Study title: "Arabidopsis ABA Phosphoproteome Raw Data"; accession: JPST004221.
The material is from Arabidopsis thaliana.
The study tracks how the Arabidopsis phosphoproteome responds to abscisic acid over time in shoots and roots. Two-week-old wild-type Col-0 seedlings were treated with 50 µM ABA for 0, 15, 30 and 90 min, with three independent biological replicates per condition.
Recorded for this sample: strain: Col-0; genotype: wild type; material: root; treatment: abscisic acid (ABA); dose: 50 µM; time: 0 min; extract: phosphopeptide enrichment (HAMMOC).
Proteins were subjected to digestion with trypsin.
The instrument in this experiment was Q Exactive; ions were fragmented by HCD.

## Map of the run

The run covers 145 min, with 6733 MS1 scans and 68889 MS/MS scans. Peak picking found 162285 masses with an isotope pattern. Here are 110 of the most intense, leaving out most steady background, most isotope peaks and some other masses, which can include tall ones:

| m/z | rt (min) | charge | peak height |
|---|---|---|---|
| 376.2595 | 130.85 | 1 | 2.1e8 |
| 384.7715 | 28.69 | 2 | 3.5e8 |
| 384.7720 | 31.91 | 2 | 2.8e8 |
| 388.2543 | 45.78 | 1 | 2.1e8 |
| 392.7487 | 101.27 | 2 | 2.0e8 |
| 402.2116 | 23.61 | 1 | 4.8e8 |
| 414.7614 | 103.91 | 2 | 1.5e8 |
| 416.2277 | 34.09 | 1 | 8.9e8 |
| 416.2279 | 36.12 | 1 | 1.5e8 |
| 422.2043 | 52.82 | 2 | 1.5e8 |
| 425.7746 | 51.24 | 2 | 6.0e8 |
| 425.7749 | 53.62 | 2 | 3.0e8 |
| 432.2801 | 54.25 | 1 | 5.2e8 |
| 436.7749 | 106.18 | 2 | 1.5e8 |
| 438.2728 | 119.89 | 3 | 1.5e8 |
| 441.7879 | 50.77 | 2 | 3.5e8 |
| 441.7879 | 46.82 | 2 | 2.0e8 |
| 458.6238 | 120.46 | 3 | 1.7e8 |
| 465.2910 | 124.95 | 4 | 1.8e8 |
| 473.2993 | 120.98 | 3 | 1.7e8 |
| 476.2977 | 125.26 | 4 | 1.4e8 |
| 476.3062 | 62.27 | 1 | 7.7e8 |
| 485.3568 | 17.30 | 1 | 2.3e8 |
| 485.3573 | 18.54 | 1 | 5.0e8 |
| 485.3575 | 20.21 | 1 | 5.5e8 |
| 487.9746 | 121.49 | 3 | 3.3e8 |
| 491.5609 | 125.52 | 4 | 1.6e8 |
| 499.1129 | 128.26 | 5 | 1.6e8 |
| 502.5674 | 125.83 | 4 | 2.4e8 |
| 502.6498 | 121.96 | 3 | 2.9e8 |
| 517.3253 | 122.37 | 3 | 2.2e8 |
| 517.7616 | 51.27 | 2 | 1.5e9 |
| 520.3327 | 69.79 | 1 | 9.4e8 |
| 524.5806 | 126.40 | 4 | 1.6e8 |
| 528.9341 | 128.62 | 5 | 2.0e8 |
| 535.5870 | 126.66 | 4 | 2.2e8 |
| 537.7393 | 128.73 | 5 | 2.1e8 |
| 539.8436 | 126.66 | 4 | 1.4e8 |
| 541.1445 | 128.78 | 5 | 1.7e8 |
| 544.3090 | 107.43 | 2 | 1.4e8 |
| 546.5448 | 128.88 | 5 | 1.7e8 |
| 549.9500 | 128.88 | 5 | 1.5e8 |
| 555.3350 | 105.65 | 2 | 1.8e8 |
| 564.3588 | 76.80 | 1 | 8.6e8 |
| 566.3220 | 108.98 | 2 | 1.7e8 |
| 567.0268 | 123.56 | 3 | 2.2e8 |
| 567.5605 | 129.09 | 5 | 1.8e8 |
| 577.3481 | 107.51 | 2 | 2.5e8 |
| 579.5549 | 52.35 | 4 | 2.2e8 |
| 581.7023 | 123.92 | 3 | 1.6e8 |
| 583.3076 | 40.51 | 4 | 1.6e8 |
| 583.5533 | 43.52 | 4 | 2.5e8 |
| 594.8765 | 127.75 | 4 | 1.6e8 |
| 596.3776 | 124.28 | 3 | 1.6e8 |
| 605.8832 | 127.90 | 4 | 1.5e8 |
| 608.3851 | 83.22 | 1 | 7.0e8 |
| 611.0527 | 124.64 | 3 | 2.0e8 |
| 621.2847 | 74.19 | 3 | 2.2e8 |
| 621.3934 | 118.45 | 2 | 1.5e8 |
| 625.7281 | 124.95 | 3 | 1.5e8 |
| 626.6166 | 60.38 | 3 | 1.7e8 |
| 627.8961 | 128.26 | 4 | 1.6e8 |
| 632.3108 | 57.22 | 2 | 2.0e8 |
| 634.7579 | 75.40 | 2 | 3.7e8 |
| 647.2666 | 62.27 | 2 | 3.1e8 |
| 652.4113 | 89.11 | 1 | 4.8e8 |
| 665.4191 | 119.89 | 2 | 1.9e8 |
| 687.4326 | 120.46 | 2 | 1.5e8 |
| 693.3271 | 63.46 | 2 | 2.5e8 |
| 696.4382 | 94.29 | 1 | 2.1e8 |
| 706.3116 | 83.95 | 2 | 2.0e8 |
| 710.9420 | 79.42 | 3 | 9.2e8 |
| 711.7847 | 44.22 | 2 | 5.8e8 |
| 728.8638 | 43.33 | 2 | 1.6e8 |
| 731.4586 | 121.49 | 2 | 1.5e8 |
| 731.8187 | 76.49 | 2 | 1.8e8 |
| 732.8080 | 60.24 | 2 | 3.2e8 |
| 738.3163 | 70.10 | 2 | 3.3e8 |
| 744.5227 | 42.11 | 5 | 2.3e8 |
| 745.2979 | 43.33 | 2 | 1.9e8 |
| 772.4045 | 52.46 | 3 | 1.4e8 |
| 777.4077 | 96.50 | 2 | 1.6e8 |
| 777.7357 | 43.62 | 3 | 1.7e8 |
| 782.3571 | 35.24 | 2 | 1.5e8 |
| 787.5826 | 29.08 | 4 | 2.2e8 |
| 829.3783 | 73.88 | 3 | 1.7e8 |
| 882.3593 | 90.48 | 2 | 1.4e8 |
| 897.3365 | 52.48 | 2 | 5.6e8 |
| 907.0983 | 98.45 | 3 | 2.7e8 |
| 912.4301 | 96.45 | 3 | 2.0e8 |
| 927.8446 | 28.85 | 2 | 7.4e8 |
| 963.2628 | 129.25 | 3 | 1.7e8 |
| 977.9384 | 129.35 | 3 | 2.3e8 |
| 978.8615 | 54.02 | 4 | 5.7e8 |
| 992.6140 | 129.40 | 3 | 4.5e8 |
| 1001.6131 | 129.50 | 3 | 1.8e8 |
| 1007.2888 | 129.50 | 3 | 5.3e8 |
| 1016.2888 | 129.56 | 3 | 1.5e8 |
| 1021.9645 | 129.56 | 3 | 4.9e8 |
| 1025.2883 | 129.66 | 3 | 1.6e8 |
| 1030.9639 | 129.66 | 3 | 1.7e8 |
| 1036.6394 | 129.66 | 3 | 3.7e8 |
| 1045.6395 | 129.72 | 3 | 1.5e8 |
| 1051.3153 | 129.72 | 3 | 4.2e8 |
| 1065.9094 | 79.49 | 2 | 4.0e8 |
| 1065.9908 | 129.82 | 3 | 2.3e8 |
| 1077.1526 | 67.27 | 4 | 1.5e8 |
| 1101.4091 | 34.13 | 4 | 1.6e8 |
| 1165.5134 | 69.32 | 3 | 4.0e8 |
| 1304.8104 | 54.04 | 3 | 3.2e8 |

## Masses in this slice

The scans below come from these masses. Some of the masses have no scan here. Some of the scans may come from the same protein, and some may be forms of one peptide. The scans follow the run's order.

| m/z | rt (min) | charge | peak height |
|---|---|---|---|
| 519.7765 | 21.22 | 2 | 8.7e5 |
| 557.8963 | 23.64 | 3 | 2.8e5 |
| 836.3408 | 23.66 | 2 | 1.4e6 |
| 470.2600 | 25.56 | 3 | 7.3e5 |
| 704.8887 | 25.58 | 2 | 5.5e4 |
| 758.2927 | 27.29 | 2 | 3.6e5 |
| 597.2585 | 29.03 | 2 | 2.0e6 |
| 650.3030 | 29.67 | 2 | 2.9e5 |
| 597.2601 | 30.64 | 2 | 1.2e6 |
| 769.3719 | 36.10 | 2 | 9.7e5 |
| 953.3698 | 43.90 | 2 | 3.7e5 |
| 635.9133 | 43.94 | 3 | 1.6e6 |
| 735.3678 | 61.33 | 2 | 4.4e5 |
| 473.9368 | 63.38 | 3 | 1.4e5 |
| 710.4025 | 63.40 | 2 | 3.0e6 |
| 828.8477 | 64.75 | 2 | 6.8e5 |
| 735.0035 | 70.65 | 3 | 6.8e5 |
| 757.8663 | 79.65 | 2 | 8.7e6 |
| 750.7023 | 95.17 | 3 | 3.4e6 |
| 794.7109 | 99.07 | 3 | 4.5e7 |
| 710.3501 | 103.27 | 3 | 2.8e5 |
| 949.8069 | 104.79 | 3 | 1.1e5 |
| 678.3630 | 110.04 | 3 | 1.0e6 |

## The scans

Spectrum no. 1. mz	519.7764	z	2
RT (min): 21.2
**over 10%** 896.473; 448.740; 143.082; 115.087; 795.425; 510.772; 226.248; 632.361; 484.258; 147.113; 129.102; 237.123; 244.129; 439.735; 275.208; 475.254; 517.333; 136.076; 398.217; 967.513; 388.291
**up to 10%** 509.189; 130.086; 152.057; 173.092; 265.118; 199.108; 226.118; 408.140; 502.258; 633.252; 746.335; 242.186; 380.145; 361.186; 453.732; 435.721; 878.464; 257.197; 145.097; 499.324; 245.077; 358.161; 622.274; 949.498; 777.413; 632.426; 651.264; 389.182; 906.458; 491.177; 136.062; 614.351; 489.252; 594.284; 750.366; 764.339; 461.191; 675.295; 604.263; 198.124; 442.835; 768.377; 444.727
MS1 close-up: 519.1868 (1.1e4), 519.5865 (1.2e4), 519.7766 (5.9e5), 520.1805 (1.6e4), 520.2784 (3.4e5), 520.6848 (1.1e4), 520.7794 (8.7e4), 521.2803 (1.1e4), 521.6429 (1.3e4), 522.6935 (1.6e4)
Best candidate: AATYDEIKK
Match confidence: high, 99%
From: Glyceraldehyde-3-phosphate dehydrogenase GAPC2, cytosolic (GAPC2, Q9FX54) (or a close relative)
Assignments: a2 = 115.087, y1-H2O = 129.102, y1-NH3 = 130.086, imm Y = 136.076, b2 = 143.082, internal AT-CO = 145.097, y1 = 147.113, internal AT = 173.092, b3-H2O = 226.118, internal TY-CO = 237.123, internal IK = 242.186, b3 = 244.129, internal DE = 245.077, y2-H2O = 257.197, internal TY = 265.118, y2 = 275.208, internal DEI = 358.161, internal TYD = 380.145, y3 = 388.291, b4-H2O = 389.182, y6²⁺ = 398.217, internal YDE = 408.140, y7-H2O²⁺ = 439.735, y7²⁺ = 448.740, y8-H2O²⁺ = 475.254, y8²⁺ = 484.258, y4-H2O = 499.324, internal TYDE = 509.189, precursor-H2O²⁺ = 510.772, y4 = 517.333, y5-H2O = 614.351, y5 = 632.361, b6-H2O = 633.252, b6 = 651.264, b7-H2O = 746.335, y6-H2O = 777.413, y6 = 795.425, y7-H2O = 878.464, y7 = 896.473, y8-H2O = 949.498, y8 = 967.513

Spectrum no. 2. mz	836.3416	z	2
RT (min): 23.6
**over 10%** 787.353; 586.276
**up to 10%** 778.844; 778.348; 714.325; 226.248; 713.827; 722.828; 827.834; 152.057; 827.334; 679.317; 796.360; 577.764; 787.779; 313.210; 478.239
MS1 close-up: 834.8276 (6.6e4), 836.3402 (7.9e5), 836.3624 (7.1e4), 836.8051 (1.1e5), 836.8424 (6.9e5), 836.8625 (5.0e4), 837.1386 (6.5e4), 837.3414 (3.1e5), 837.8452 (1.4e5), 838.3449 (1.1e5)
Best candidate: RREEQQQTDWS[Phospho]E
Match confidence: fairly high, 90%
From: Protein MAINTENANCE OF MERISTEMS (MAIN, Q9LMT7)
Assignments: b2 = 313.210, b7²⁺ = 478.239, b9-NH3²⁺ = 577.764, b9²⁺ = 586.276, b10²⁺ = 679.317, b11-H3PO4²⁺ = 713.827, b11-H3PO4²⁺ 13C = 714.325, precursor-H3PO4²⁺ = 787.353, precursor-H2O²⁺ = 827.334, precursor-NH3²⁺ = 827.834

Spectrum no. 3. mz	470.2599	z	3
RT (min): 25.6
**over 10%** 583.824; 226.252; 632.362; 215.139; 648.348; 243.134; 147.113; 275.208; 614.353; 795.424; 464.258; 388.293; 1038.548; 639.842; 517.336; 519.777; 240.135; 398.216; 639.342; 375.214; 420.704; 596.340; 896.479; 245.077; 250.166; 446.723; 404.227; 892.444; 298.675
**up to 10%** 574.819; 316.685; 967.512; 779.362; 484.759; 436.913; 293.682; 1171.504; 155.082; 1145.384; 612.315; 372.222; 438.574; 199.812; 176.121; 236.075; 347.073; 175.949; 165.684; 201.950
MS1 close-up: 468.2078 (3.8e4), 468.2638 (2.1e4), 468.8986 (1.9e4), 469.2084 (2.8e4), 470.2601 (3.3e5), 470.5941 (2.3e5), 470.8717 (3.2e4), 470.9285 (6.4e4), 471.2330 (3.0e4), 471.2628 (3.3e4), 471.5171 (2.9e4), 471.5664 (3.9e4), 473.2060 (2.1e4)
Against scan 1, the neutral mass is about 370.22 Da heavier. Shared peaks include that scan's y2, y3, y4, y5, y6, y6²⁺, y7 and y8. Shifted by that mass: scan 1's b3 to 614.353 (b6 here).
Best candidate: LEKAATYDEIKK
Match confidence: high, 99%
From: Glyceraldehyde-3-phosphate dehydrogenase GAPC2, cytosolic (GAPC2, Q9FX54) (or a close relative)
Assignments: y1 = 147.113, a2 = 215.139, b2 = 243.134, internal DE = 245.077, y4-H2O²⁺ = 250.166, y2 = 275.208, b6-H2O²⁺ = 298.675, y5²⁺ = 316.685, internal KAAT = 372.222, y3 = 388.293, y6²⁺ = 398.216, b8²⁺ = 446.723, precursor-H2O³⁺ = 464.258, y4 = 517.336, y9²⁺ = 519.777, y10-H2O²⁺ = 574.819, y10²⁺ = 583.824, b6-H2O = 596.340, b6 = 614.353, y5 = 632.362, y11-H2O²⁺ = 639.342, y11-H2O²⁺ 13C = 639.842, y11²⁺ = 648.348, y6 = 795.424, b8 = 892.444, y7 = 896.479, y8 = 967.512, y9 = 1038.548

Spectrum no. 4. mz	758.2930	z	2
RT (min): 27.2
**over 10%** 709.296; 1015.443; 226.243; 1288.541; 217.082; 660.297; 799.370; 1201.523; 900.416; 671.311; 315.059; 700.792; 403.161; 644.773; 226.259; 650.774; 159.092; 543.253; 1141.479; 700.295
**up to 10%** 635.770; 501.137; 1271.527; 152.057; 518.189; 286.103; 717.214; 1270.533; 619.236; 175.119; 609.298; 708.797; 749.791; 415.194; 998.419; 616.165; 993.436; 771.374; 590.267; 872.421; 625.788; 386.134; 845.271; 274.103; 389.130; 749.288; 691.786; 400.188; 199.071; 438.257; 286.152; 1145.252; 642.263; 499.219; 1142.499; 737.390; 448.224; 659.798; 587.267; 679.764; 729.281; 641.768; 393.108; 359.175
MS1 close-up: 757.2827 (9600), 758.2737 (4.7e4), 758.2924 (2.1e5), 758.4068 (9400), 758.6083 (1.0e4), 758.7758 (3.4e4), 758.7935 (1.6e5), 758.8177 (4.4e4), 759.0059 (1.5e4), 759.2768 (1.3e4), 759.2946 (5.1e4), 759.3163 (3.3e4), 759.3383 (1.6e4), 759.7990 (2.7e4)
Best candidate: REEQQQTDWS[Phospho]E
Match confidence: high, 99%
From: Protein MAINTENANCE OF MERISTEMS (MAIN, Q9LMT7)
Assignments: imm W = 159.092, y2-H3PO4 = 217.082, b2 = 286.152, y2 = 315.059, b6²⁺ = 400.188, y3-H3PO4 = 403.161, b3 = 415.194, b8-H2O²⁺ = 499.219, y3 = 501.137, y4-H3PO4 = 518.189, b4 = 543.253, y4 = 616.165, y5-H3PO4 = 619.236, b10-H3PO4²⁺ = 635.770, b5 = 671.311, precursor-H3PO4²⁺ = 709.296, y5 = 717.214, precursor-H2O²⁺ = 749.288, precursor-H2O²⁺ 13C = 749.791, a6 = 771.374, b6 = 799.370, y6 = 845.271, a7 = 872.421, b7 = 900.416, b8-NH3 = 998.419, b8 = 1015.443, b9 = 1201.523, b10-H3PO4 = 1270.533, b10-H3PO4 13C = 1271.527

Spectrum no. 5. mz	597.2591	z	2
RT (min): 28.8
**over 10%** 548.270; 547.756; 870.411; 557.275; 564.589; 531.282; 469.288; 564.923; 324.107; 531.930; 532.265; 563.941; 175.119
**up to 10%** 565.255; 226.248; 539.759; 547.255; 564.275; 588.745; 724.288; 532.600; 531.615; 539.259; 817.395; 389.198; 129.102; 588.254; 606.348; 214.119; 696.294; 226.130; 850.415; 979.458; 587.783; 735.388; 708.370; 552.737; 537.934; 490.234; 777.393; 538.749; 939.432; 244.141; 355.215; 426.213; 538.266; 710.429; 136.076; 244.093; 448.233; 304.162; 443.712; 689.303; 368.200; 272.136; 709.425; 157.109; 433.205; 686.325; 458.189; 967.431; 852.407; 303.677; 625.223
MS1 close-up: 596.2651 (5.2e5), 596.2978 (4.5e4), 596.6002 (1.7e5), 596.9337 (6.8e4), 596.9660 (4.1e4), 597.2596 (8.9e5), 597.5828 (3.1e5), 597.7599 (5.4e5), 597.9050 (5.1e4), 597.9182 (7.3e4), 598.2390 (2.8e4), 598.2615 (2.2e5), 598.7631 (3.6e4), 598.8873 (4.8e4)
Best candidate: RS[Phospho]PSFSYNR
Match confidence: high, 98%
From: hypothetical protein (AT9943_LOCUS19050, A0A7G2F7D7)
Assignments: imm Y = 136.076, y1-H2O = 157.109, y1 = 175.119, b2-H3PO4 = 226.130, y2-NH3 = 272.136, b2 = 324.107, y4 = 539.259, precursor-H3PO4²⁺ = 548.270, precursor-H2O²⁺ = 588.254, precursor-NH3²⁺ = 588.745, y5 = 686.325, internal PSFSYN = 696.294, b6-H2O = 724.288, y7-H2O = 852.407, y7 = 870.411, y8-H3PO4 = 939.432

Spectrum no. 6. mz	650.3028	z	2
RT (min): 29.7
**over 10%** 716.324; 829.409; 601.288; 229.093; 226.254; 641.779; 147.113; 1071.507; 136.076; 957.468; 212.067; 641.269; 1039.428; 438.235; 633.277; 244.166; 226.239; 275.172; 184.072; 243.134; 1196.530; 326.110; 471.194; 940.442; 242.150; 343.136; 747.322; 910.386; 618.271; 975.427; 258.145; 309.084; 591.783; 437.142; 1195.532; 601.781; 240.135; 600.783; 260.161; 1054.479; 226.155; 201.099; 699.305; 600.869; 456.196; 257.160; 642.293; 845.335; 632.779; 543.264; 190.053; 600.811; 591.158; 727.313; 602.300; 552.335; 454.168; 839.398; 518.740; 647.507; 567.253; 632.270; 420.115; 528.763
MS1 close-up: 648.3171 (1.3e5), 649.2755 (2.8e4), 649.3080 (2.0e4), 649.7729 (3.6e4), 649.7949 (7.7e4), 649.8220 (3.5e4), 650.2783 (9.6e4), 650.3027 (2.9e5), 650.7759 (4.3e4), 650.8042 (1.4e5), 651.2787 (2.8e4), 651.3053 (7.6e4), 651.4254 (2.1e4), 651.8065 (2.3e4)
Best candidate: NNNQIDYYQK
Match confidence: high, 99%
From: DCD domain-containing protein NRP (NRP, Q8RXN8)
Assignments: imm Y = 136.076, y1 = 147.113, a2 = 201.099, b2-NH3 = 212.067, b2 = 229.093, internal QI = 242.150, y2-H2O = 257.160, y2-NH3 = 258.145, y2 = 275.172, b3-NH3 = 326.110, b3 = 343.136, y3 = 438.235, b4-NH3 = 454.168, b4 = 471.194, b5-NH3 = 567.253, b6 = 699.305, y5 = 716.324, y6 = 829.409, b7-NH3 = 845.335, y7-NH3 = 940.442, y7 = 957.468, y8-NH3 = 1054.479, y8 = 1071.507

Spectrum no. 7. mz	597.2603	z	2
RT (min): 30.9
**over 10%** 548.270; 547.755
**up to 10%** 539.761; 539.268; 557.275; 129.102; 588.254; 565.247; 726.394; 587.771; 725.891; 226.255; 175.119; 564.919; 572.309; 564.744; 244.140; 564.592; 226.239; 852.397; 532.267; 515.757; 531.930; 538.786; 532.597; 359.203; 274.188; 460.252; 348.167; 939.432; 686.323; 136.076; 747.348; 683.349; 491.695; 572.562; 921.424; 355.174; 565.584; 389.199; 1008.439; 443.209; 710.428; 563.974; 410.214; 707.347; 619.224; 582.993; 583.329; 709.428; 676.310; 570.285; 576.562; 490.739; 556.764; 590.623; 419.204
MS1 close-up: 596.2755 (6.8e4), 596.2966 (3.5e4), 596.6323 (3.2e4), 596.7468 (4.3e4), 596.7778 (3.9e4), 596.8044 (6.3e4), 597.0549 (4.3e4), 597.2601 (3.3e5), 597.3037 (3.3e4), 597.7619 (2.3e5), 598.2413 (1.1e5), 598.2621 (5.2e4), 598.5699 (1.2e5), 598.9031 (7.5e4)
Best candidate: RSPS[Phospho]FSYNR
Match confidence: fairly high, 85%
Close rivals: RSPSFS[Phospho]YNR, very low, 10%; RS[Phospho]PSFSYNR, very low, 5%
From: hypothetical protein (AT9943_LOCUS19050, A0A7G2F7D7)
Assignments for the first candidate: imm Y = 136.076, y1 = 175.119, b2 = 244.140, b4-H3PO4 = 410.214, precursor-H3PO4²⁺ = 548.270, b5-H3PO4 = 557.275, precursor-H2O²⁺ = 588.254, y5 = 686.323, y7-H3PO4 = 852.397, b8-H3PO4 = 921.424, y8-H3PO4 = 939.432

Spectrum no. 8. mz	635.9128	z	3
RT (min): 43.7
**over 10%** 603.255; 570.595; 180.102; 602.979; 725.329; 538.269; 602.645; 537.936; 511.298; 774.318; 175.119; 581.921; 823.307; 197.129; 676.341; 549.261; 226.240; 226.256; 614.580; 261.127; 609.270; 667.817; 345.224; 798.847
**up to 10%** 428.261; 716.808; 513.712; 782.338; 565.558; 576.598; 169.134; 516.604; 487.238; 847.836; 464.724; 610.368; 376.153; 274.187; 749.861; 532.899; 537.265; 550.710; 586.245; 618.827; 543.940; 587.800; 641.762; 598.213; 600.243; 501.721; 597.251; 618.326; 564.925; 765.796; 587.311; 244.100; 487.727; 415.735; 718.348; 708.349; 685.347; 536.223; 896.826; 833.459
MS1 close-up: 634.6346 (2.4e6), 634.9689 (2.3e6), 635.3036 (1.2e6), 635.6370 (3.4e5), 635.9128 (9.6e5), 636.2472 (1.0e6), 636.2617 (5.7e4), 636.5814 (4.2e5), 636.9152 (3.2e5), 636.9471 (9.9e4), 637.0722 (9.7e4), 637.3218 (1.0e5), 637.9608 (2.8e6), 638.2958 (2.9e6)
Best candidate: LM[Oxidation]DYKDT[Phospho]HVT[Phospho]T[Phospho]AVR
Match confidence: high, 99%
From: BRASSINOSTEROID INSENSITIVE 1-associated receptor kinase 1 (BAK1, Q94F62) (or a close relative)
Assignments: y1 = 175.119, b2-CH4SO = 197.129, b2 = 261.127, y2 = 274.187, y3 = 345.224, b3 = 376.153, y4-H3PO4 = 428.261, b8-H3PO4²⁺ = 501.721, y8-H3PO4²⁺ = 513.712, b8²⁺ = 550.710, b9²⁺ = 600.243, precursor-H3PO4³⁺ = 603.255, y5-H3PO4 = 609.270, precursor-CH4SO³⁺ = 614.580, b10-H3PO4²⁺ = 641.762, y6-H3PO4 = 708.349, y11-H3PO4²⁺ = 716.808, y11²⁺ = 765.796, y12-H3PO4²⁺ = 774.318, b6 = 782.338, y12²⁺ = 823.307, y13-H3PO4²⁺ = 847.836, y13²⁺ = 896.826

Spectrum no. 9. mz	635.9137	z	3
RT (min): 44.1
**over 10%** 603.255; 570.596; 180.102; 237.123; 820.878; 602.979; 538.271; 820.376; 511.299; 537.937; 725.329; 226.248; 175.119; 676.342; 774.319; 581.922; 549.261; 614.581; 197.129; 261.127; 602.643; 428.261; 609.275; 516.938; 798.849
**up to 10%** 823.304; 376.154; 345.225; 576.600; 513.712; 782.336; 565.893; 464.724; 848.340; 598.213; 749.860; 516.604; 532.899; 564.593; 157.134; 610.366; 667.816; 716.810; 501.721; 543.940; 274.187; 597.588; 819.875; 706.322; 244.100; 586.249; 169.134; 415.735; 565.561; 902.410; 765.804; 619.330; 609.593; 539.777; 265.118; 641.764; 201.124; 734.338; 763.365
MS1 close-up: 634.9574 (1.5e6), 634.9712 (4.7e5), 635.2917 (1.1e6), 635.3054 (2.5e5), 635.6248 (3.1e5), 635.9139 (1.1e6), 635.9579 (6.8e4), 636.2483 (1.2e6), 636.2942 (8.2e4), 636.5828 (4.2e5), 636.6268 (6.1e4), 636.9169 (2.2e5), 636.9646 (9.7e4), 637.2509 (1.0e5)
The same precursor as scan 8 and at about the same time. Recurring here: that scan's b2, b3, b6, y1, y2, y3 and y12²⁺.
Best candidate: LM[Oxidation]DYKDT[Phospho]HVT[Phospho]T[Phospho]AVR
Match confidence: high, 98%
From: BRASSINOSTEROID INSENSITIVE 1-associated receptor kinase 1 (BAK1, Q94F62) (or a close relative)
Assignments: y1 = 175.119, b2-CH4SO = 197.129, b2 = 261.127, y2 = 274.187, y3 = 345.225, b3 = 376.154, y4-H3PO4 = 428.261, b8-H3PO4²⁺ = 501.721, y8-H3PO4²⁺ = 513.712, precursor-H3PO4³⁺ = 603.255, y5-H3PO4 = 609.275, precursor-CH4SO³⁺ = 614.581, b10-H3PO4²⁺ = 641.764, y11-H3PO4²⁺ = 716.810, y12-H3PO4²⁺ = 774.319, b6 = 782.336, y12²⁺ = 823.304

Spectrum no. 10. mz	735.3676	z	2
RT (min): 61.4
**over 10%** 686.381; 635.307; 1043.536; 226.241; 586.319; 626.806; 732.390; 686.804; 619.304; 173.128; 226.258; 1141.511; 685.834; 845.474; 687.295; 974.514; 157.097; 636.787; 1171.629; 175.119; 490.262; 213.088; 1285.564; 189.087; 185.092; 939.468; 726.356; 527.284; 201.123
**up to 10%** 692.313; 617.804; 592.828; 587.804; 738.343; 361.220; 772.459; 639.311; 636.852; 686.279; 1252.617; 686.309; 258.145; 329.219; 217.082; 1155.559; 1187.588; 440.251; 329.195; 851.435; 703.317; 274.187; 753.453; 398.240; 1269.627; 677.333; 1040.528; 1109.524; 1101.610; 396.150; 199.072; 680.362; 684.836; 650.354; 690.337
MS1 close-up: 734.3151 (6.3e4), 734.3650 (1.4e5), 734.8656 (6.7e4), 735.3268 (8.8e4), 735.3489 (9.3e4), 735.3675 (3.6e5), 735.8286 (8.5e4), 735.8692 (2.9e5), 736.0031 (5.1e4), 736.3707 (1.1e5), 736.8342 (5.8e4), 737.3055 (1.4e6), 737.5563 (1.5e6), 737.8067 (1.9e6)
Best candidate: TVKS[Phospho]EIIEESVR
Match confidence: high, 99%
From: hypothetical protein (AT9943_LOCUS19050, A0A7G2F7D7)
Assignments: a2 = 173.128, y1 = 175.119, internal ES-CO = 189.087, internal ES-H2O = 199.072, b2 = 201.123, internal ES = 217.082, y2 = 274.187, b3 = 329.219, y3 = 361.220, b4-H3PO4 = 398.240, y4 = 490.262, b5-H3PO4 = 527.284, y10-H3PO4²⁺ = 586.319, y5 = 619.304, y10²⁺ = 635.307, b11-H2O²⁺ = 639.311, y11²⁺ = 684.836, precursor-H3PO4²⁺ = 686.381, precursor-H2O²⁺ = 726.356, y6 = 732.390, b6 = 738.343, b7-H3PO4 = 753.453, y7 = 845.474, b7 = 851.435, y8 = 974.514, y9-H3PO4 = 1043.536, y9 = 1141.511, y10-H3PO4 = 1171.629

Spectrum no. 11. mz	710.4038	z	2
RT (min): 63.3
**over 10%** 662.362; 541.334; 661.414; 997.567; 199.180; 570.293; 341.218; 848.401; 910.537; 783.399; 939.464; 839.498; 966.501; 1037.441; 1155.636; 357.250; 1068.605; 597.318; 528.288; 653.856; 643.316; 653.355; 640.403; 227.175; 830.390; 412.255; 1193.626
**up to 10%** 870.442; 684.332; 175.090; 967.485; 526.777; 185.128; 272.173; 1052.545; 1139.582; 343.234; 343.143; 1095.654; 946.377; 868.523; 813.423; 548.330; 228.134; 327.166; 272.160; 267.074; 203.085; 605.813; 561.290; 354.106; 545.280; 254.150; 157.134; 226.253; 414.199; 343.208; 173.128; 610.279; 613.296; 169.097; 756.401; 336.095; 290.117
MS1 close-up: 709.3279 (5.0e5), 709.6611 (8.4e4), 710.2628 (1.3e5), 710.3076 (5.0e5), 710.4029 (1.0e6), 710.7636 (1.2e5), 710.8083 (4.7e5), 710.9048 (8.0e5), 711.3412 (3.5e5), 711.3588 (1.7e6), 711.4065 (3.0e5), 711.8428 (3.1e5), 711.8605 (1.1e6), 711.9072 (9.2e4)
Best candidate: IINLTQVKS[Phospho]PVK
Match confidence: high, 98%
From: hypothetical protein (AT9943_LOCUS19050, A0A7G2F7D7)
Assignments: a2 = 199.180, b2 = 227.175, b3 = 341.218, y3 = 343.234, y4-H3PO4 = 412.255, y10-H3PO4²⁺ = 548.330, y10²⁺ = 597.318, y11²⁺ = 653.856, precursor-H3PO4²⁺ = 661.414, y8-H3PO4 = 868.523, y8 = 966.501, y10-H3PO4 = 1095.654, y10 = 1193.626

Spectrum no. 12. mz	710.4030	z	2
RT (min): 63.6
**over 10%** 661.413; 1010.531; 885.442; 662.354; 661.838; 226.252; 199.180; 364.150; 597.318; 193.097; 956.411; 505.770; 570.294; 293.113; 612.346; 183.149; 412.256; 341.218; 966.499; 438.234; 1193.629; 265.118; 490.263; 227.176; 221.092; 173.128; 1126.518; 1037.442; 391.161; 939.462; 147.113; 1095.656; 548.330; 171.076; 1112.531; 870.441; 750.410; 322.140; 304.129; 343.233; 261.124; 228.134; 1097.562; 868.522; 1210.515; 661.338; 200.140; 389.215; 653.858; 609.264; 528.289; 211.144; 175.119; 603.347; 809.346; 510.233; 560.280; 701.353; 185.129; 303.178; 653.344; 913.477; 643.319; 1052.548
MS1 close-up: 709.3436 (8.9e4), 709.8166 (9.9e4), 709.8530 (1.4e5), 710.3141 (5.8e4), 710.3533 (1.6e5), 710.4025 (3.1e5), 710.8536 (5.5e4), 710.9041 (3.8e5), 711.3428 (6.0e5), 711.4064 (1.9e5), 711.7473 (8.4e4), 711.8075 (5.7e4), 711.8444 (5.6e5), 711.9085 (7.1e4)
The same precursor as scan 11 and at about the same time. Shared peaks include that scan's b2, b3, y3, y8, y10, y10²⁺ and y11²⁺.
Best candidate: IINLTQVKS[Phospho]PVK
Match confidence: high, 99%
From: hypothetical protein (AT9943_LOCUS19050, A0A7G2F7D7)
Assignments: y1 = 147.113, a2 = 199.180, b2 = 227.176, b3 = 341.218, y3 = 343.233, y4-H3PO4 = 412.256, y4 = 510.233, y10-H3PO4²⁺ = 548.330, y10²⁺ = 597.318, y11²⁺ = 653.858, precursor-H3PO4²⁺ = 661.413, y8-H3PO4 = 868.522, y8 = 966.499, y10-H3PO4 = 1095.656, y10 = 1193.629

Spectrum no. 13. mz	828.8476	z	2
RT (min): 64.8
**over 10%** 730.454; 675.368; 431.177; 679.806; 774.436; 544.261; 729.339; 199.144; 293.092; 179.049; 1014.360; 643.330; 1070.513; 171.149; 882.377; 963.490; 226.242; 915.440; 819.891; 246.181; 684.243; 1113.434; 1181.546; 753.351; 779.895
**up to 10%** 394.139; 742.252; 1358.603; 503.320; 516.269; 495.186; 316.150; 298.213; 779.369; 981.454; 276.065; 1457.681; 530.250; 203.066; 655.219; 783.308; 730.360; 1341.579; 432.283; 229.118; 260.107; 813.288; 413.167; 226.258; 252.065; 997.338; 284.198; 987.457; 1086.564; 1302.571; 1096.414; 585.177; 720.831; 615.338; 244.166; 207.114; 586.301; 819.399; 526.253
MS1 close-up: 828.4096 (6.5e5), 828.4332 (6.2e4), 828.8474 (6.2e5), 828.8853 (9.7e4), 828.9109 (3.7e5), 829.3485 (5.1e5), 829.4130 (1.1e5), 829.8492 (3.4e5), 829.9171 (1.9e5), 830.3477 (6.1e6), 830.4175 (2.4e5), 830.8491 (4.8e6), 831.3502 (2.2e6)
Best candidate: SDLDIVSNASC[Carbamidomethyl]TTNC[Carbamidomethyl]
Match confidence: high, 99%
From: Glyceraldehyde-3-phosphate dehydrogenase GAPC2, cytosolic (GAPC2, Q9FX54) (or a close relative)
Assignments: y1 = 179.049, b2 = 203.066, y2-NH3 = 276.065, y2 = 293.092, b3 = 316.150, y3 = 394.139, b4-H2O = 413.167, b4 = 431.177, y4 = 495.186, a5 = 516.269, b5-H2O = 526.253, b5 = 544.261, a6 = 615.338, b6 = 643.330, y5 = 655.219, b7 = 730.360, y6 = 742.252, y7 = 813.288, b9 = 915.440, y9-NH3 = 997.338, y9 = 1014.360, y10 = 1113.434

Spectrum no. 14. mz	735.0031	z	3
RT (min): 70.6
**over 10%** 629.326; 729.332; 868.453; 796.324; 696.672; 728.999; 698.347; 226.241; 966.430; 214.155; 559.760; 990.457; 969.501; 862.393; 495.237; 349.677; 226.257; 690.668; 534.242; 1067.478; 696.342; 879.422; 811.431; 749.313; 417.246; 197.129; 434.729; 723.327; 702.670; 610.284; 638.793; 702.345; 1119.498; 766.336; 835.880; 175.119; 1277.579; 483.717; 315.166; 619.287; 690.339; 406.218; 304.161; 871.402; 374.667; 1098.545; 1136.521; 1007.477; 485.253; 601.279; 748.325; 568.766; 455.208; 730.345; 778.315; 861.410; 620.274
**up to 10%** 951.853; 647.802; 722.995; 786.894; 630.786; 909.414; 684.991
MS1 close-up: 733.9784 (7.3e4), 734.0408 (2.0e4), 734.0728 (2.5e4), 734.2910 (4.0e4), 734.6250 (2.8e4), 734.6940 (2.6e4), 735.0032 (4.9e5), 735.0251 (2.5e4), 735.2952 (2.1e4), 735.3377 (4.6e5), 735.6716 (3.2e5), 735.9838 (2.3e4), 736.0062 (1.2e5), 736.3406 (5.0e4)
Best candidate: QIEEHELQETGIS[Phospho]PDIER
Match confidence: high, 99%
From: Probable metal-nicotianamine transporter YSL8 (YSL8, Q6R3K4)
Assignments: y1 = 175.119, a2 = 214.155, y2 = 304.161, y5²⁺ = 315.166, y6-H3PO4²⁺ = 349.677, b6-H2O²⁺ = 374.667, y7-H3PO4²⁺ = 406.218, y3 = 417.246, y8-H3PO4²⁺ = 434.729, y7²⁺ = 455.208, y8²⁺ = 483.717, y9-H3PO4²⁺ = 485.253, b8-H2O²⁺ = 495.237, y9²⁺ = 534.242, b9-H2O²⁺ = 559.760, b9²⁺ = 568.766, b10-H2O²⁺ = 610.284, b10²⁺ = 619.287, b5-NH3 = 620.274, y5 = 629.326, b11-H2O²⁺ = 638.793, b11²⁺ = 647.802, y6-H3PO4 = 698.347, precursor-H3PO4³⁺ = 702.345, precursor-H2O³⁺ = 728.999, precursor-NH3³⁺ = 729.332, b6-H2O = 748.325, b6-NH3 = 749.313, b6 = 766.336, y6-H2O = 778.315, y6 = 796.324, y7-H3PO4 = 811.431, b7-H2O = 861.410, b7-NH3 = 862.393, y8-H3PO4 = 868.453, b7 = 879.422, y7 = 909.414, y8 = 966.430, y9-H3PO4 = 969.501, b8-NH3 = 990.457, b8 = 1007.477, y9 = 1067.478, y10-H3PO4 = 1098.545, b9-NH3 = 1119.498, b9 = 1136.521

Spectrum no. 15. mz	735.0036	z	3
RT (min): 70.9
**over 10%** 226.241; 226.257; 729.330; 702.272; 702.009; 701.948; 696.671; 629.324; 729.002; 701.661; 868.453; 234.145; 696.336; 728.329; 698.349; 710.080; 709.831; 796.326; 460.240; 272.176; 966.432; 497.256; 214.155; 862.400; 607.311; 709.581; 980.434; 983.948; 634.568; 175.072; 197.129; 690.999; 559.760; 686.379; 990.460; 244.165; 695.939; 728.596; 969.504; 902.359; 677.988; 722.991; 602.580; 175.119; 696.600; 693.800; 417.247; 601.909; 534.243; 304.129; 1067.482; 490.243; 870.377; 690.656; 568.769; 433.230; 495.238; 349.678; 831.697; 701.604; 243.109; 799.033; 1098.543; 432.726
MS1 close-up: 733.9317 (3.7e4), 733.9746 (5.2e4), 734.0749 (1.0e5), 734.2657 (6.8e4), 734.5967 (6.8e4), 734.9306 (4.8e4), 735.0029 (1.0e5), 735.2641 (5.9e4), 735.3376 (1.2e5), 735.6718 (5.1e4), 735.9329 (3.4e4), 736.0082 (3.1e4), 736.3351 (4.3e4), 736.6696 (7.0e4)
The same precursor as scan 14 and at about the same time. The peaks in common include scan 14's b9²⁺, y1, y3, y5, y6, y8, y9 and y9²⁺.
Best candidate: QIEEHELQETGIS[Phospho]PDIER
Match confidence: fairly high, 90%
From: Probable metal-nicotianamine transporter YSL8 (YSL8, Q6R3K4)
Assignments: y1 = 175.119, a2 = 214.155, y6-H3PO4²⁺ = 349.678, y3 = 417.247, b8-H2O²⁺ = 495.238, y9²⁺ = 534.243, b9-H2O²⁺ = 559.760, b9²⁺ = 568.769, y5 = 629.324, y6-H3PO4 = 698.349, precursor-H2O³⁺ = 729.002, precursor-NH3³⁺ = 729.330, y6 = 796.326, b7-NH3 = 862.400, y8-H3PO4 = 868.453, y8 = 966.432, y9-H3PO4 = 969.504, b8-NH3 = 990.460, y9 = 1067.482, y10-H3PO4 = 1098.543

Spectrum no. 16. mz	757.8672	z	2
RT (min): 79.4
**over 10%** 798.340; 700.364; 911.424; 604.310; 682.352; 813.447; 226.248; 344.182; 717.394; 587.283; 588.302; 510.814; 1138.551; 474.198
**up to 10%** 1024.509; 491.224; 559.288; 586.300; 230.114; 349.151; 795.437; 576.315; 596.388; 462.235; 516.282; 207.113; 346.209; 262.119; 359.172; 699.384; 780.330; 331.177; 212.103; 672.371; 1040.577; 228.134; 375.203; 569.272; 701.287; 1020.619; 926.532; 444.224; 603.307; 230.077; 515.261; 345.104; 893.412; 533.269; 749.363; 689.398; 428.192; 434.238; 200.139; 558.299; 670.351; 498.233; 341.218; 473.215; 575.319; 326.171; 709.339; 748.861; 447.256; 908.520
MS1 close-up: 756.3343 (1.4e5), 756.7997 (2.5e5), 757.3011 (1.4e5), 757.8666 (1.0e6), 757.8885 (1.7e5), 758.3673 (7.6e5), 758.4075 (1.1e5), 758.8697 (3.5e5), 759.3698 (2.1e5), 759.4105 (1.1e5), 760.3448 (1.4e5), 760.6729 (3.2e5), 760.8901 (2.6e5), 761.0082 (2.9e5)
Best candidate: AASFNIIPSS[Phospho]TGAAK
Match confidence: medium, 80%
Close rivals: AASFNIIPS[Phospho]STGAAK, very low, 15%
From: Glyceraldehyde-3-phosphate dehydrogenase GAPC2, cytosolic (GAPC2, Q9FX54) (or a close relative)
Assignments for the first candidate: y2-H2O = 200.139, b3-H2O = 212.103, internal NI = 228.134, b3 = 230.114, internal FN = 262.119, internal NII = 341.218, y4 = 346.209, internal SFN = 349.151, b4-H2O = 359.172, internal FNI = 375.203, y5 = 447.256, internal SFNI = 462.235, b5-H2O = 473.215, b5-NH3 = 474.198, b5 = 491.224, y6-H3PO4 = 516.282, a6 = 576.315, b6-H2O = 586.300, b6-NH3 = 587.283, y7-H3PO4 = 603.307, b6 = 604.310, a7 = 689.398, b7-H2O = 699.384, b7-NH3 = 700.364, y7 = 701.287, b7 = 717.394, precursor-H2O²⁺ = 748.861, precursor-H2O²⁺ 13C = 749.363, y8-H2O = 780.330, y8 = 798.340, y9-H3PO4 = 813.447, y9-H2O = 893.412, y9 = 911.424, y10-H3PO4 = 926.532, y10 = 1024.509, y11-H3PO4 = 1040.577, y11 = 1138.551

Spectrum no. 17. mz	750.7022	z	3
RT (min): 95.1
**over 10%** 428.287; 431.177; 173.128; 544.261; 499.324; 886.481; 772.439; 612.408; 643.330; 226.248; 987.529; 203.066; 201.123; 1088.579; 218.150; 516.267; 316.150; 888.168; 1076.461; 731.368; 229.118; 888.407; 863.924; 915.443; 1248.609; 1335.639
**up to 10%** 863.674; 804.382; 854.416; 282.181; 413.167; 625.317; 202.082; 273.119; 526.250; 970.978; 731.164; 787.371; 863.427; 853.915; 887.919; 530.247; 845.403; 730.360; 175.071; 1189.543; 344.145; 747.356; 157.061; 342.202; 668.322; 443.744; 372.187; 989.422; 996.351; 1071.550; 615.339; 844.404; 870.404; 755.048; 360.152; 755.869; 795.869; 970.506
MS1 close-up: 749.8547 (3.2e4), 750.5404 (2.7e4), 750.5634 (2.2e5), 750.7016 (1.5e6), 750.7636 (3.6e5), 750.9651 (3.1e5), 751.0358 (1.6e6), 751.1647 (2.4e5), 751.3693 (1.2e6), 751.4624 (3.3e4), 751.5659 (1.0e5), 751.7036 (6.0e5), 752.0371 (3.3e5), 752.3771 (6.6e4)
Relative to scan 13, the neutral mass is about 593.40 Da heavier. Recurring here: scan 13's b2, b3, b4, b5, b6, b7 and b9. Moved by the same mass: scan 13's y1 to 772.439 (y7 here), y2 to 886.481 (y8 here), y3 to 987.529 (y9 here), y4 to 1088.579 (y10 here), y5 to 1248.609 (y11 here).
Best candidate: SDLDIVSNASC[Carbamidomethyl]TTNC[Carbamidomethyl]LAPLAK
Match confidence: fairly high, 90%
From: Glyceraldehyde-3-phosphate dehydrogenase GAPC2, cytosolic (GAPC2, Q9FX54) (or a close relative)
Assignments: a2 = 175.071, y2-NH3 = 201.123, internal SN = 202.082, b2 = 203.066, y2 = 218.150, internal DL = 229.118, internal SNA = 273.119, internal LAP = 282.181, b3 = 316.150, internal LDI = 342.202, internal DLD = 344.145, internal SNAS = 360.152, internal VSNA = 372.187, b4-H2O = 413.167, y4 = 428.287, b4 = 431.177, y8²⁺ = 443.744, y5 = 499.324, a5 = 516.267, b5-H2O = 526.250, b5 = 544.261, y6 = 612.408, a6 = 615.339, b6-H2O = 625.317, b6 = 643.330, y12²⁺ = 668.322, b7 = 730.360, y7 = 772.439, y15-NH3²⁺ = 795.869, y15²⁺ = 804.382, b8 = 844.404, y16-NH3²⁺ = 845.403, y16²⁺ = 853.915, y16²⁺ 13C = 854.416, y8 = 886.481, b9 = 915.443, y9-NH3 = 970.506, y9 = 987.529, y10-NH3 = 1071.550, y10 = 1088.579, y11 = 1248.609, y12 = 1335.639

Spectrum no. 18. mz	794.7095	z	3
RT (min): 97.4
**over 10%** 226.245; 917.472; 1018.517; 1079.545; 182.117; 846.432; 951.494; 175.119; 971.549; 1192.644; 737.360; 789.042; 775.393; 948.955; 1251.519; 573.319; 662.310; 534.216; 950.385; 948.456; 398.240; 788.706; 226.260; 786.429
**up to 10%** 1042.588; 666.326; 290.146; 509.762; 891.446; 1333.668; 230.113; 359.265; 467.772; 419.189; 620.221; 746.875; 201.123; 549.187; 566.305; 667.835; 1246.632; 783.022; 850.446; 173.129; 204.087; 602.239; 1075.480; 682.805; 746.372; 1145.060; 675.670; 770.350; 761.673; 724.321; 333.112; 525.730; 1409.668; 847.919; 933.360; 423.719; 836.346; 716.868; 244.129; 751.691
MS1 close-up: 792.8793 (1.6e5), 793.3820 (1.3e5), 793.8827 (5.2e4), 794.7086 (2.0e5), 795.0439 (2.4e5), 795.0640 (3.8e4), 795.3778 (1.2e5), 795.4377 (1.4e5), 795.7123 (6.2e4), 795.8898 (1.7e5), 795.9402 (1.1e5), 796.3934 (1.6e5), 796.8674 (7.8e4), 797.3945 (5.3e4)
Best candidate: [Acetyl]-SNDKDSFNVSDLTAALKDEDR
Match confidence: high, 99%
From: Nucleosome assembly protein 1;1 (NAP1;1, Q9SZI2)
Assignments: y1 = 175.119, internal TAA = 244.129, y2 = 290.146, y3 = 419.189, y7²⁺ = 423.719, y9²⁺ = 509.762, y4 = 534.216, y10²⁺ = 566.305, b5 = 602.239, y5 = 662.310, b12²⁺ = 682.805, y13²⁺ = 716.868, b13-H2O²⁺ = 724.321, y20³⁺ = 751.691, y6 = 775.393, precursor-H2O³⁺ = 788.706, precursor-H2O³⁺ 13C = 789.042, b7 = 836.346, y7 = 846.432, y8 = 917.472, b8-NH3 = 933.360, y17²⁺ = 948.456, y17²⁺ 13C = 948.955, b8 = 950.385, y9 = 1018.517, y11 = 1246.632, b11 = 1251.519, y12 = 1333.668

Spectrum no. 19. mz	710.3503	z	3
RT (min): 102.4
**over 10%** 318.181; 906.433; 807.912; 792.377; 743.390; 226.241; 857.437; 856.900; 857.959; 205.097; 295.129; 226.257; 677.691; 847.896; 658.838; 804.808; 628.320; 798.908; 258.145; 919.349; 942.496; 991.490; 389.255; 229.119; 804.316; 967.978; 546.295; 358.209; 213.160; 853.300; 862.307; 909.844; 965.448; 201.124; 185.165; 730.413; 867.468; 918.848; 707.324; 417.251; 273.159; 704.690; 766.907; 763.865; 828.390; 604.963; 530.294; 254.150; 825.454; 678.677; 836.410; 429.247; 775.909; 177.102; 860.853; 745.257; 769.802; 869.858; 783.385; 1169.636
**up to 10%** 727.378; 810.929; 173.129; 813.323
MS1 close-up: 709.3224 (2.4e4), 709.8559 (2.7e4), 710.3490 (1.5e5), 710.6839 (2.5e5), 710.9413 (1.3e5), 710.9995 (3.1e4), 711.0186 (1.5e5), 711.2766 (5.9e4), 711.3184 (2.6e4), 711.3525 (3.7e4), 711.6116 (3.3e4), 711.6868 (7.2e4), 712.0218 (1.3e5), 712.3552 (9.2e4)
Best candidate: FGIVEGLM[Oxidation]TTVHSITAT[Phospho]QK
Match confidence: fairly high, 95%
From: Glyceraldehyde-3-phosphate dehydrogenase GAPC2, cytosolic (GAPC2, Q9FX54) (or a close relative)
Assignments: internal TV-CO = 173.129, a2 = 177.102, internal IV-CO = 185.165, internal TV = 201.124, b2 = 205.097, internal IV = 213.160, internal VE = 229.119, y2-NH3 = 258.145, b3 = 318.181, y3-H3PO4 = 358.209, a4 = 389.255, b4 = 417.251, y4-H3PO4 = 429.247, y5-H3PO4 = 530.294, b5 = 546.295, precursor-H3PO4³⁺ = 677.691, y12²⁺ = 707.324, y7-H3PO4 = 730.413, y14-H3PO4²⁺ = 743.390, y13²⁺ = 763.865, y14-H2O²⁺ = 783.385, y14²⁺ = 792.377, y15-H3PO4²⁺ = 807.912, y7 = 828.390, y15-H2O²⁺ = 847.896, y15²⁺ = 856.900, y16-H3PO4²⁺ = 857.437, y8-H3PO4 = 867.468, y16²⁺ = 906.433, y18-H3PO4²⁺ = 942.496, y8 = 965.448, y18²⁺ = 991.490

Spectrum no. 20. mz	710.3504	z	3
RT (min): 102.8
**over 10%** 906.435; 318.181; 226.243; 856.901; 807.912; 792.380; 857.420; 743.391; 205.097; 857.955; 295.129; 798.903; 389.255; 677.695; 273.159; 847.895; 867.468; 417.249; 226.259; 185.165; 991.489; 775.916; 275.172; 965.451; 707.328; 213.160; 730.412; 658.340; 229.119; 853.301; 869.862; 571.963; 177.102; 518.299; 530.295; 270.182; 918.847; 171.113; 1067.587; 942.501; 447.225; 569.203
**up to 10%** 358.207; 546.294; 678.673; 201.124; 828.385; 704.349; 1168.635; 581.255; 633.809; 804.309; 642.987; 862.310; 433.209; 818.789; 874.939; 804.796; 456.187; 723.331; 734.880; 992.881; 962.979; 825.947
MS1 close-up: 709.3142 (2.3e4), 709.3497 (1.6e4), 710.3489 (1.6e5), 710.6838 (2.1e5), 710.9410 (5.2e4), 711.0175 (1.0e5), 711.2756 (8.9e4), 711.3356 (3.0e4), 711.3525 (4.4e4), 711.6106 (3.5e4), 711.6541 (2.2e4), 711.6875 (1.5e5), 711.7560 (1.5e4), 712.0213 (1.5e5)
Same precursor as scan 19 and at about the same time. Recurring here: scan 19's b5, y7, y8, y12²⁺, y14²⁺, y15²⁺, y16²⁺ and y18²⁺.
Best candidate: FGIVEGLM[Oxidation]TTVHSITAT[Phospho]QK
Match confidence: fairly high, 95%
From: Glyceraldehyde-3-phosphate dehydrogenase GAPC2, cytosolic (GAPC2, Q9FX54) (or a close relative)
Assignments: internal GI = 171.113, a2 = 177.102, internal IV-CO = 185.165, internal TV = 201.124, b2 = 205.097, internal IV = 213.160, internal VE = 229.119, internal GIV = 270.182, y2 = 275.172, b3 = 318.181, y3-H3PO4 = 358.207, a4 = 389.255, b4 = 417.249, y3 = 456.187, a5 = 518.299, y5-H3PO4 = 530.295, b5 = 546.294, y11²⁺ = 633.809, y12-H3PO4²⁺ = 658.340, precursor-H3PO4³⁺ = 677.695, precursor-H2O³⁺ = 704.349, y12²⁺ = 707.328, y7-H3PO4 = 730.412, y14-H3PO4²⁺ = 743.391, y14²⁺ = 792.380, y15-H3PO4²⁺ = 807.912, y7 = 828.385, y15-H2O²⁺ = 847.895, y15²⁺ = 856.901, y8-H3PO4 = 867.468, y16²⁺ = 906.435, y18-H3PO4²⁺ = 942.501, y17²⁺ = 962.979, y8 = 965.451, y18²⁺ = 991.489, y10-H3PO4 = 1067.587, y11-H3PO4 = 1168.635

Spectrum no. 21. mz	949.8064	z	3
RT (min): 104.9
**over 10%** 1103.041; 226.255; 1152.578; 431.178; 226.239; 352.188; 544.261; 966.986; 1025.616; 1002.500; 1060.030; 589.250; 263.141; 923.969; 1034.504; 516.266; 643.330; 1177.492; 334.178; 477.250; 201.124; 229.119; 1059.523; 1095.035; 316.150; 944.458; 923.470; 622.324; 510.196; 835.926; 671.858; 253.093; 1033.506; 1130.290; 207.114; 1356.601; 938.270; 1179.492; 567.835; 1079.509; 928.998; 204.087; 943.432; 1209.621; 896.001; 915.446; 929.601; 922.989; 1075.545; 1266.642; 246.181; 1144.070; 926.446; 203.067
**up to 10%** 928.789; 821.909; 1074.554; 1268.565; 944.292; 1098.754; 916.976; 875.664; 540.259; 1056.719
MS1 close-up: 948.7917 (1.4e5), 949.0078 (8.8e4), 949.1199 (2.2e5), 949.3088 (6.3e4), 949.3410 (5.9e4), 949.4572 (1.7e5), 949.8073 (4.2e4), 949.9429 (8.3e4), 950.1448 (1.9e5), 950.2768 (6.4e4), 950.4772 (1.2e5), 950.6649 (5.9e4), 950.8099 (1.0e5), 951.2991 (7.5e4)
Compared with scan 17, this peptide measures about 597.31 Da heavier. The peaks in common include that scan's b2, b3, b4, b5, b6 and b9. Moved by the same mass, divided by the ion's charge: scan 17's y4 to 1025.616 (y9 here), y12²⁺ to 966.986 (y17²⁺ here), y15²⁺ to 1103.041 (y20²⁺ here), y16²⁺ to 1152.578 (y21²⁺ here).
Best candidate: SDLDIVSNASC[Carbamidomethyl]TTNC[Carbamidomethyl]LAPLAKVINDR
Match confidence: fairly high, 90%
From: Glyceraldehyde-3-phosphate dehydrogenase GAPC2, cytosolic (GAPC2, Q9FX54) (or a close relative)
Assignments: b2 = 203.067, b3 = 316.150, b4 = 431.178, a5 = 516.266, b5 = 544.261, b6 = 643.330, b9 = 915.446, y16²⁺ = 923.470, y16²⁺ 13C = 923.969, y17²⁺ = 966.986, y18²⁺ = 1002.500, y9 = 1025.616, y19²⁺ = 1059.523, y19²⁺ 13C = 1060.030, y20²⁺ = 1103.041, y21-NH3²⁺ = 1144.070, y21²⁺ = 1152.578, y23²⁺ = 1266.642

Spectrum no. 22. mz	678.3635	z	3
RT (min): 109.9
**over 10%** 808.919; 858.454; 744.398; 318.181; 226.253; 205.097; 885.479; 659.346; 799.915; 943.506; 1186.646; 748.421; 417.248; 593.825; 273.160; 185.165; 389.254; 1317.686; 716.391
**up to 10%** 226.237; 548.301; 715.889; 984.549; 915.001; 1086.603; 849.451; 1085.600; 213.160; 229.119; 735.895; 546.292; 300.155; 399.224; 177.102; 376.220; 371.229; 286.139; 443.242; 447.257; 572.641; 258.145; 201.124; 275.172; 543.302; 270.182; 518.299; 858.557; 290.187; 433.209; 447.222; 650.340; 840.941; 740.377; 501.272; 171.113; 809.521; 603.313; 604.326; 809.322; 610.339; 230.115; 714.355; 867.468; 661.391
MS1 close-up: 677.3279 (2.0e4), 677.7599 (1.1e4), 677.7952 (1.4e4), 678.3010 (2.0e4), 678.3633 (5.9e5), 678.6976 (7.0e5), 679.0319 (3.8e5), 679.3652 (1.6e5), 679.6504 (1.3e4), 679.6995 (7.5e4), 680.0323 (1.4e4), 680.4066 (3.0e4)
Compared with scan 19, this peptide measures about 95.96 Da lighter. Recurring here: scan 19's b2, b3, b4 and b5. Shifted by that mass, divided by the ion's charge: that scan's y12²⁺ to 659.346, y13²⁺ to 715.889, y14²⁺ to 744.398, y15²⁺ to 808.919, y16²⁺ to 858.454.
Best candidate: FGIVEGLMTTVHSITATQK
Match confidence: high, 99%
From: Glyceraldehyde-3-phosphate dehydrogenase GAPC2, cytosolic (GAPC2, Q9FX54) (or a close relative)
Assignments: internal GI = 171.113, a2 = 177.102, internal IV-CO = 185.165, internal TV = 201.124, b2 = 205.097, internal IV = 213.160, internal VE = 229.119, internal TQ = 230.115, y2-NH3 = 258.145, internal GIV = 270.182, y2 = 275.172, internal VEG = 286.139, a3 = 290.187, internal EGL = 300.155, b3 = 318.181, y3 = 376.220, a4 = 389.254, internal GIVE = 399.224, b4 = 417.248, internal MTTV = 433.209, y8²⁺ = 443.242, y4 = 447.257, a5 = 518.299, y10²⁺ = 543.302, b5 = 546.292, y5 = 548.301, y16³⁺ = 572.641, y11²⁺ = 593.825, b6 = 603.313, y12-H2O²⁺ = 650.340, y12²⁺ = 659.346, y6 = 661.391, y13²⁺ = 715.889, y13²⁺ 13C = 716.391, y14²⁺ = 744.398, y7 = 748.421, y15-H2O²⁺ = 799.915, y15²⁺ = 808.919, y16-H2O²⁺ = 849.451, y16²⁺ = 858.454, y8-H2O = 867.468, y8 = 885.479, y17²⁺ = 915.001, y18²⁺ = 943.506, y9 = 984.549, y10 = 1085.600, y10 13C = 1086.603, y11 = 1186.646, y12 = 1317.686

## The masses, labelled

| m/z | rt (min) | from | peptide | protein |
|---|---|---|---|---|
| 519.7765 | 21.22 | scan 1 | AATYDEIKK | GAPC2 (or a close relative) |
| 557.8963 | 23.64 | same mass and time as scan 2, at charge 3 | RREEQQQTDWS[Phospho]E | MAIN |
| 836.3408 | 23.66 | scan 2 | RREEQQQTDWS[Phospho]E | MAIN |
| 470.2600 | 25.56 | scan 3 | LEKAATYDEIKK | GAPC2 (or a close relative) |
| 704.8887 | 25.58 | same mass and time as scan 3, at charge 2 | LEKAATYDEIKK | GAPC2 (or a close relative) |
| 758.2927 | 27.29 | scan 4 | REEQQQTDWS[Phospho]E | MAIN |
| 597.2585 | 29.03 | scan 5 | RS[Phospho]PSFSYNR | hypothetical protein (A0A7G2F7D7) |
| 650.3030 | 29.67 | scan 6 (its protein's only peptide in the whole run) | NNNQIDYYQK | NRP (rests on one peptide) |
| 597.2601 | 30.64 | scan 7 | RSPS[Phospho]FSYNR (site uncertain) | hypothetical protein (A0A7G2F7D7) |
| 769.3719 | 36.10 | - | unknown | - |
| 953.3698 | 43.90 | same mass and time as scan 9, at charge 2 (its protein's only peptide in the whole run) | LM[Oxidation]DYKDT[Phospho]HVT[Phospho]T[Phospho]AVR | BAK1 (or a close relative) (rests on one peptide) |
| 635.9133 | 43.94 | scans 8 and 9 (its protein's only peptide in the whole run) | LM[Oxidation]DYKDT[Phospho]HVT[Phospho]T[Phospho]AVR | BAK1 (or a close relative) (rests on one peptide) |
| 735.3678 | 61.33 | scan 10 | TVKS[Phospho]EIIEESVR | hypothetical protein (A0A7G2F7D7) |
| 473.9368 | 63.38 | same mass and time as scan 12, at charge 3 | IINLTQVKS[Phospho]PVK | hypothetical protein (A0A7G2F7D7) |
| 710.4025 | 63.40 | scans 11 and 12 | IINLTQVKS[Phospho]PVK | hypothetical protein (A0A7G2F7D7) |
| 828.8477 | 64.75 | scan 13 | SDLDIVSNASC[Carbamidomethyl]TTNC[Carbamidomethyl] | GAPC2 (or a close relative) |
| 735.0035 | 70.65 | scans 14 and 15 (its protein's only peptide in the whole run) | QIEEHELQETGIS[Phospho]PDIER | YSL8 (rests on one peptide) |
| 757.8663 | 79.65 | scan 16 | AASFNIIPSS[Phospho]TGAAK (site uncertain) | GAPC2 (or a close relative) |
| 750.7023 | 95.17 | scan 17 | SDLDIVSNASC[Carbamidomethyl]TTNC[Carbamidomethyl]LAPLAK | GAPC2 (or a close relative) |
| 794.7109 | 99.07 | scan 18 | [Acetyl]-SNDKDSFNVSDLTAALKDEDR | NAP1;1 |
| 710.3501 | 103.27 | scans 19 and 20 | FGIVEGLM[Oxidation]TTVHSITAT[Phospho]QK | GAPC2 (or a close relative) |
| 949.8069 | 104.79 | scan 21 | SDLDIVSNASC[Carbamidomethyl]TTNC[Carbamidomethyl]LAPLAKVINDR | GAPC2 (or a close relative) |
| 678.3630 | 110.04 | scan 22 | FGIVEGLMTTVHSITATQK | GAPC2 (or a close relative) |

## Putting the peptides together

- Scans 1, 3, 13, 16, 17, 19, 20, 21 and 22: 7 peptides of Glyceraldehyde-3-phosphate dehydrogenase GAPC2, cytosolic (GAPC2, Q9FX54). These scans cover residues 146-190, 205-219 and 253-264 of its 338 residues. Each could also come from a close relative.
- Scans 2 and 4: 2 peptides of Protein MAINTENANCE OF MERISTEMS (MAIN, Q9LMT7). These scans cover residues 467-478 of its 478 residues.
- Scans 5, 7, 10, 11 and 12: 3 peptides of hypothetical protein (AT9943_LOCUS19050, A0A7G2F7D7). These scans cover residues 349-360, 724-735 and 853-861 of its 1323 residues.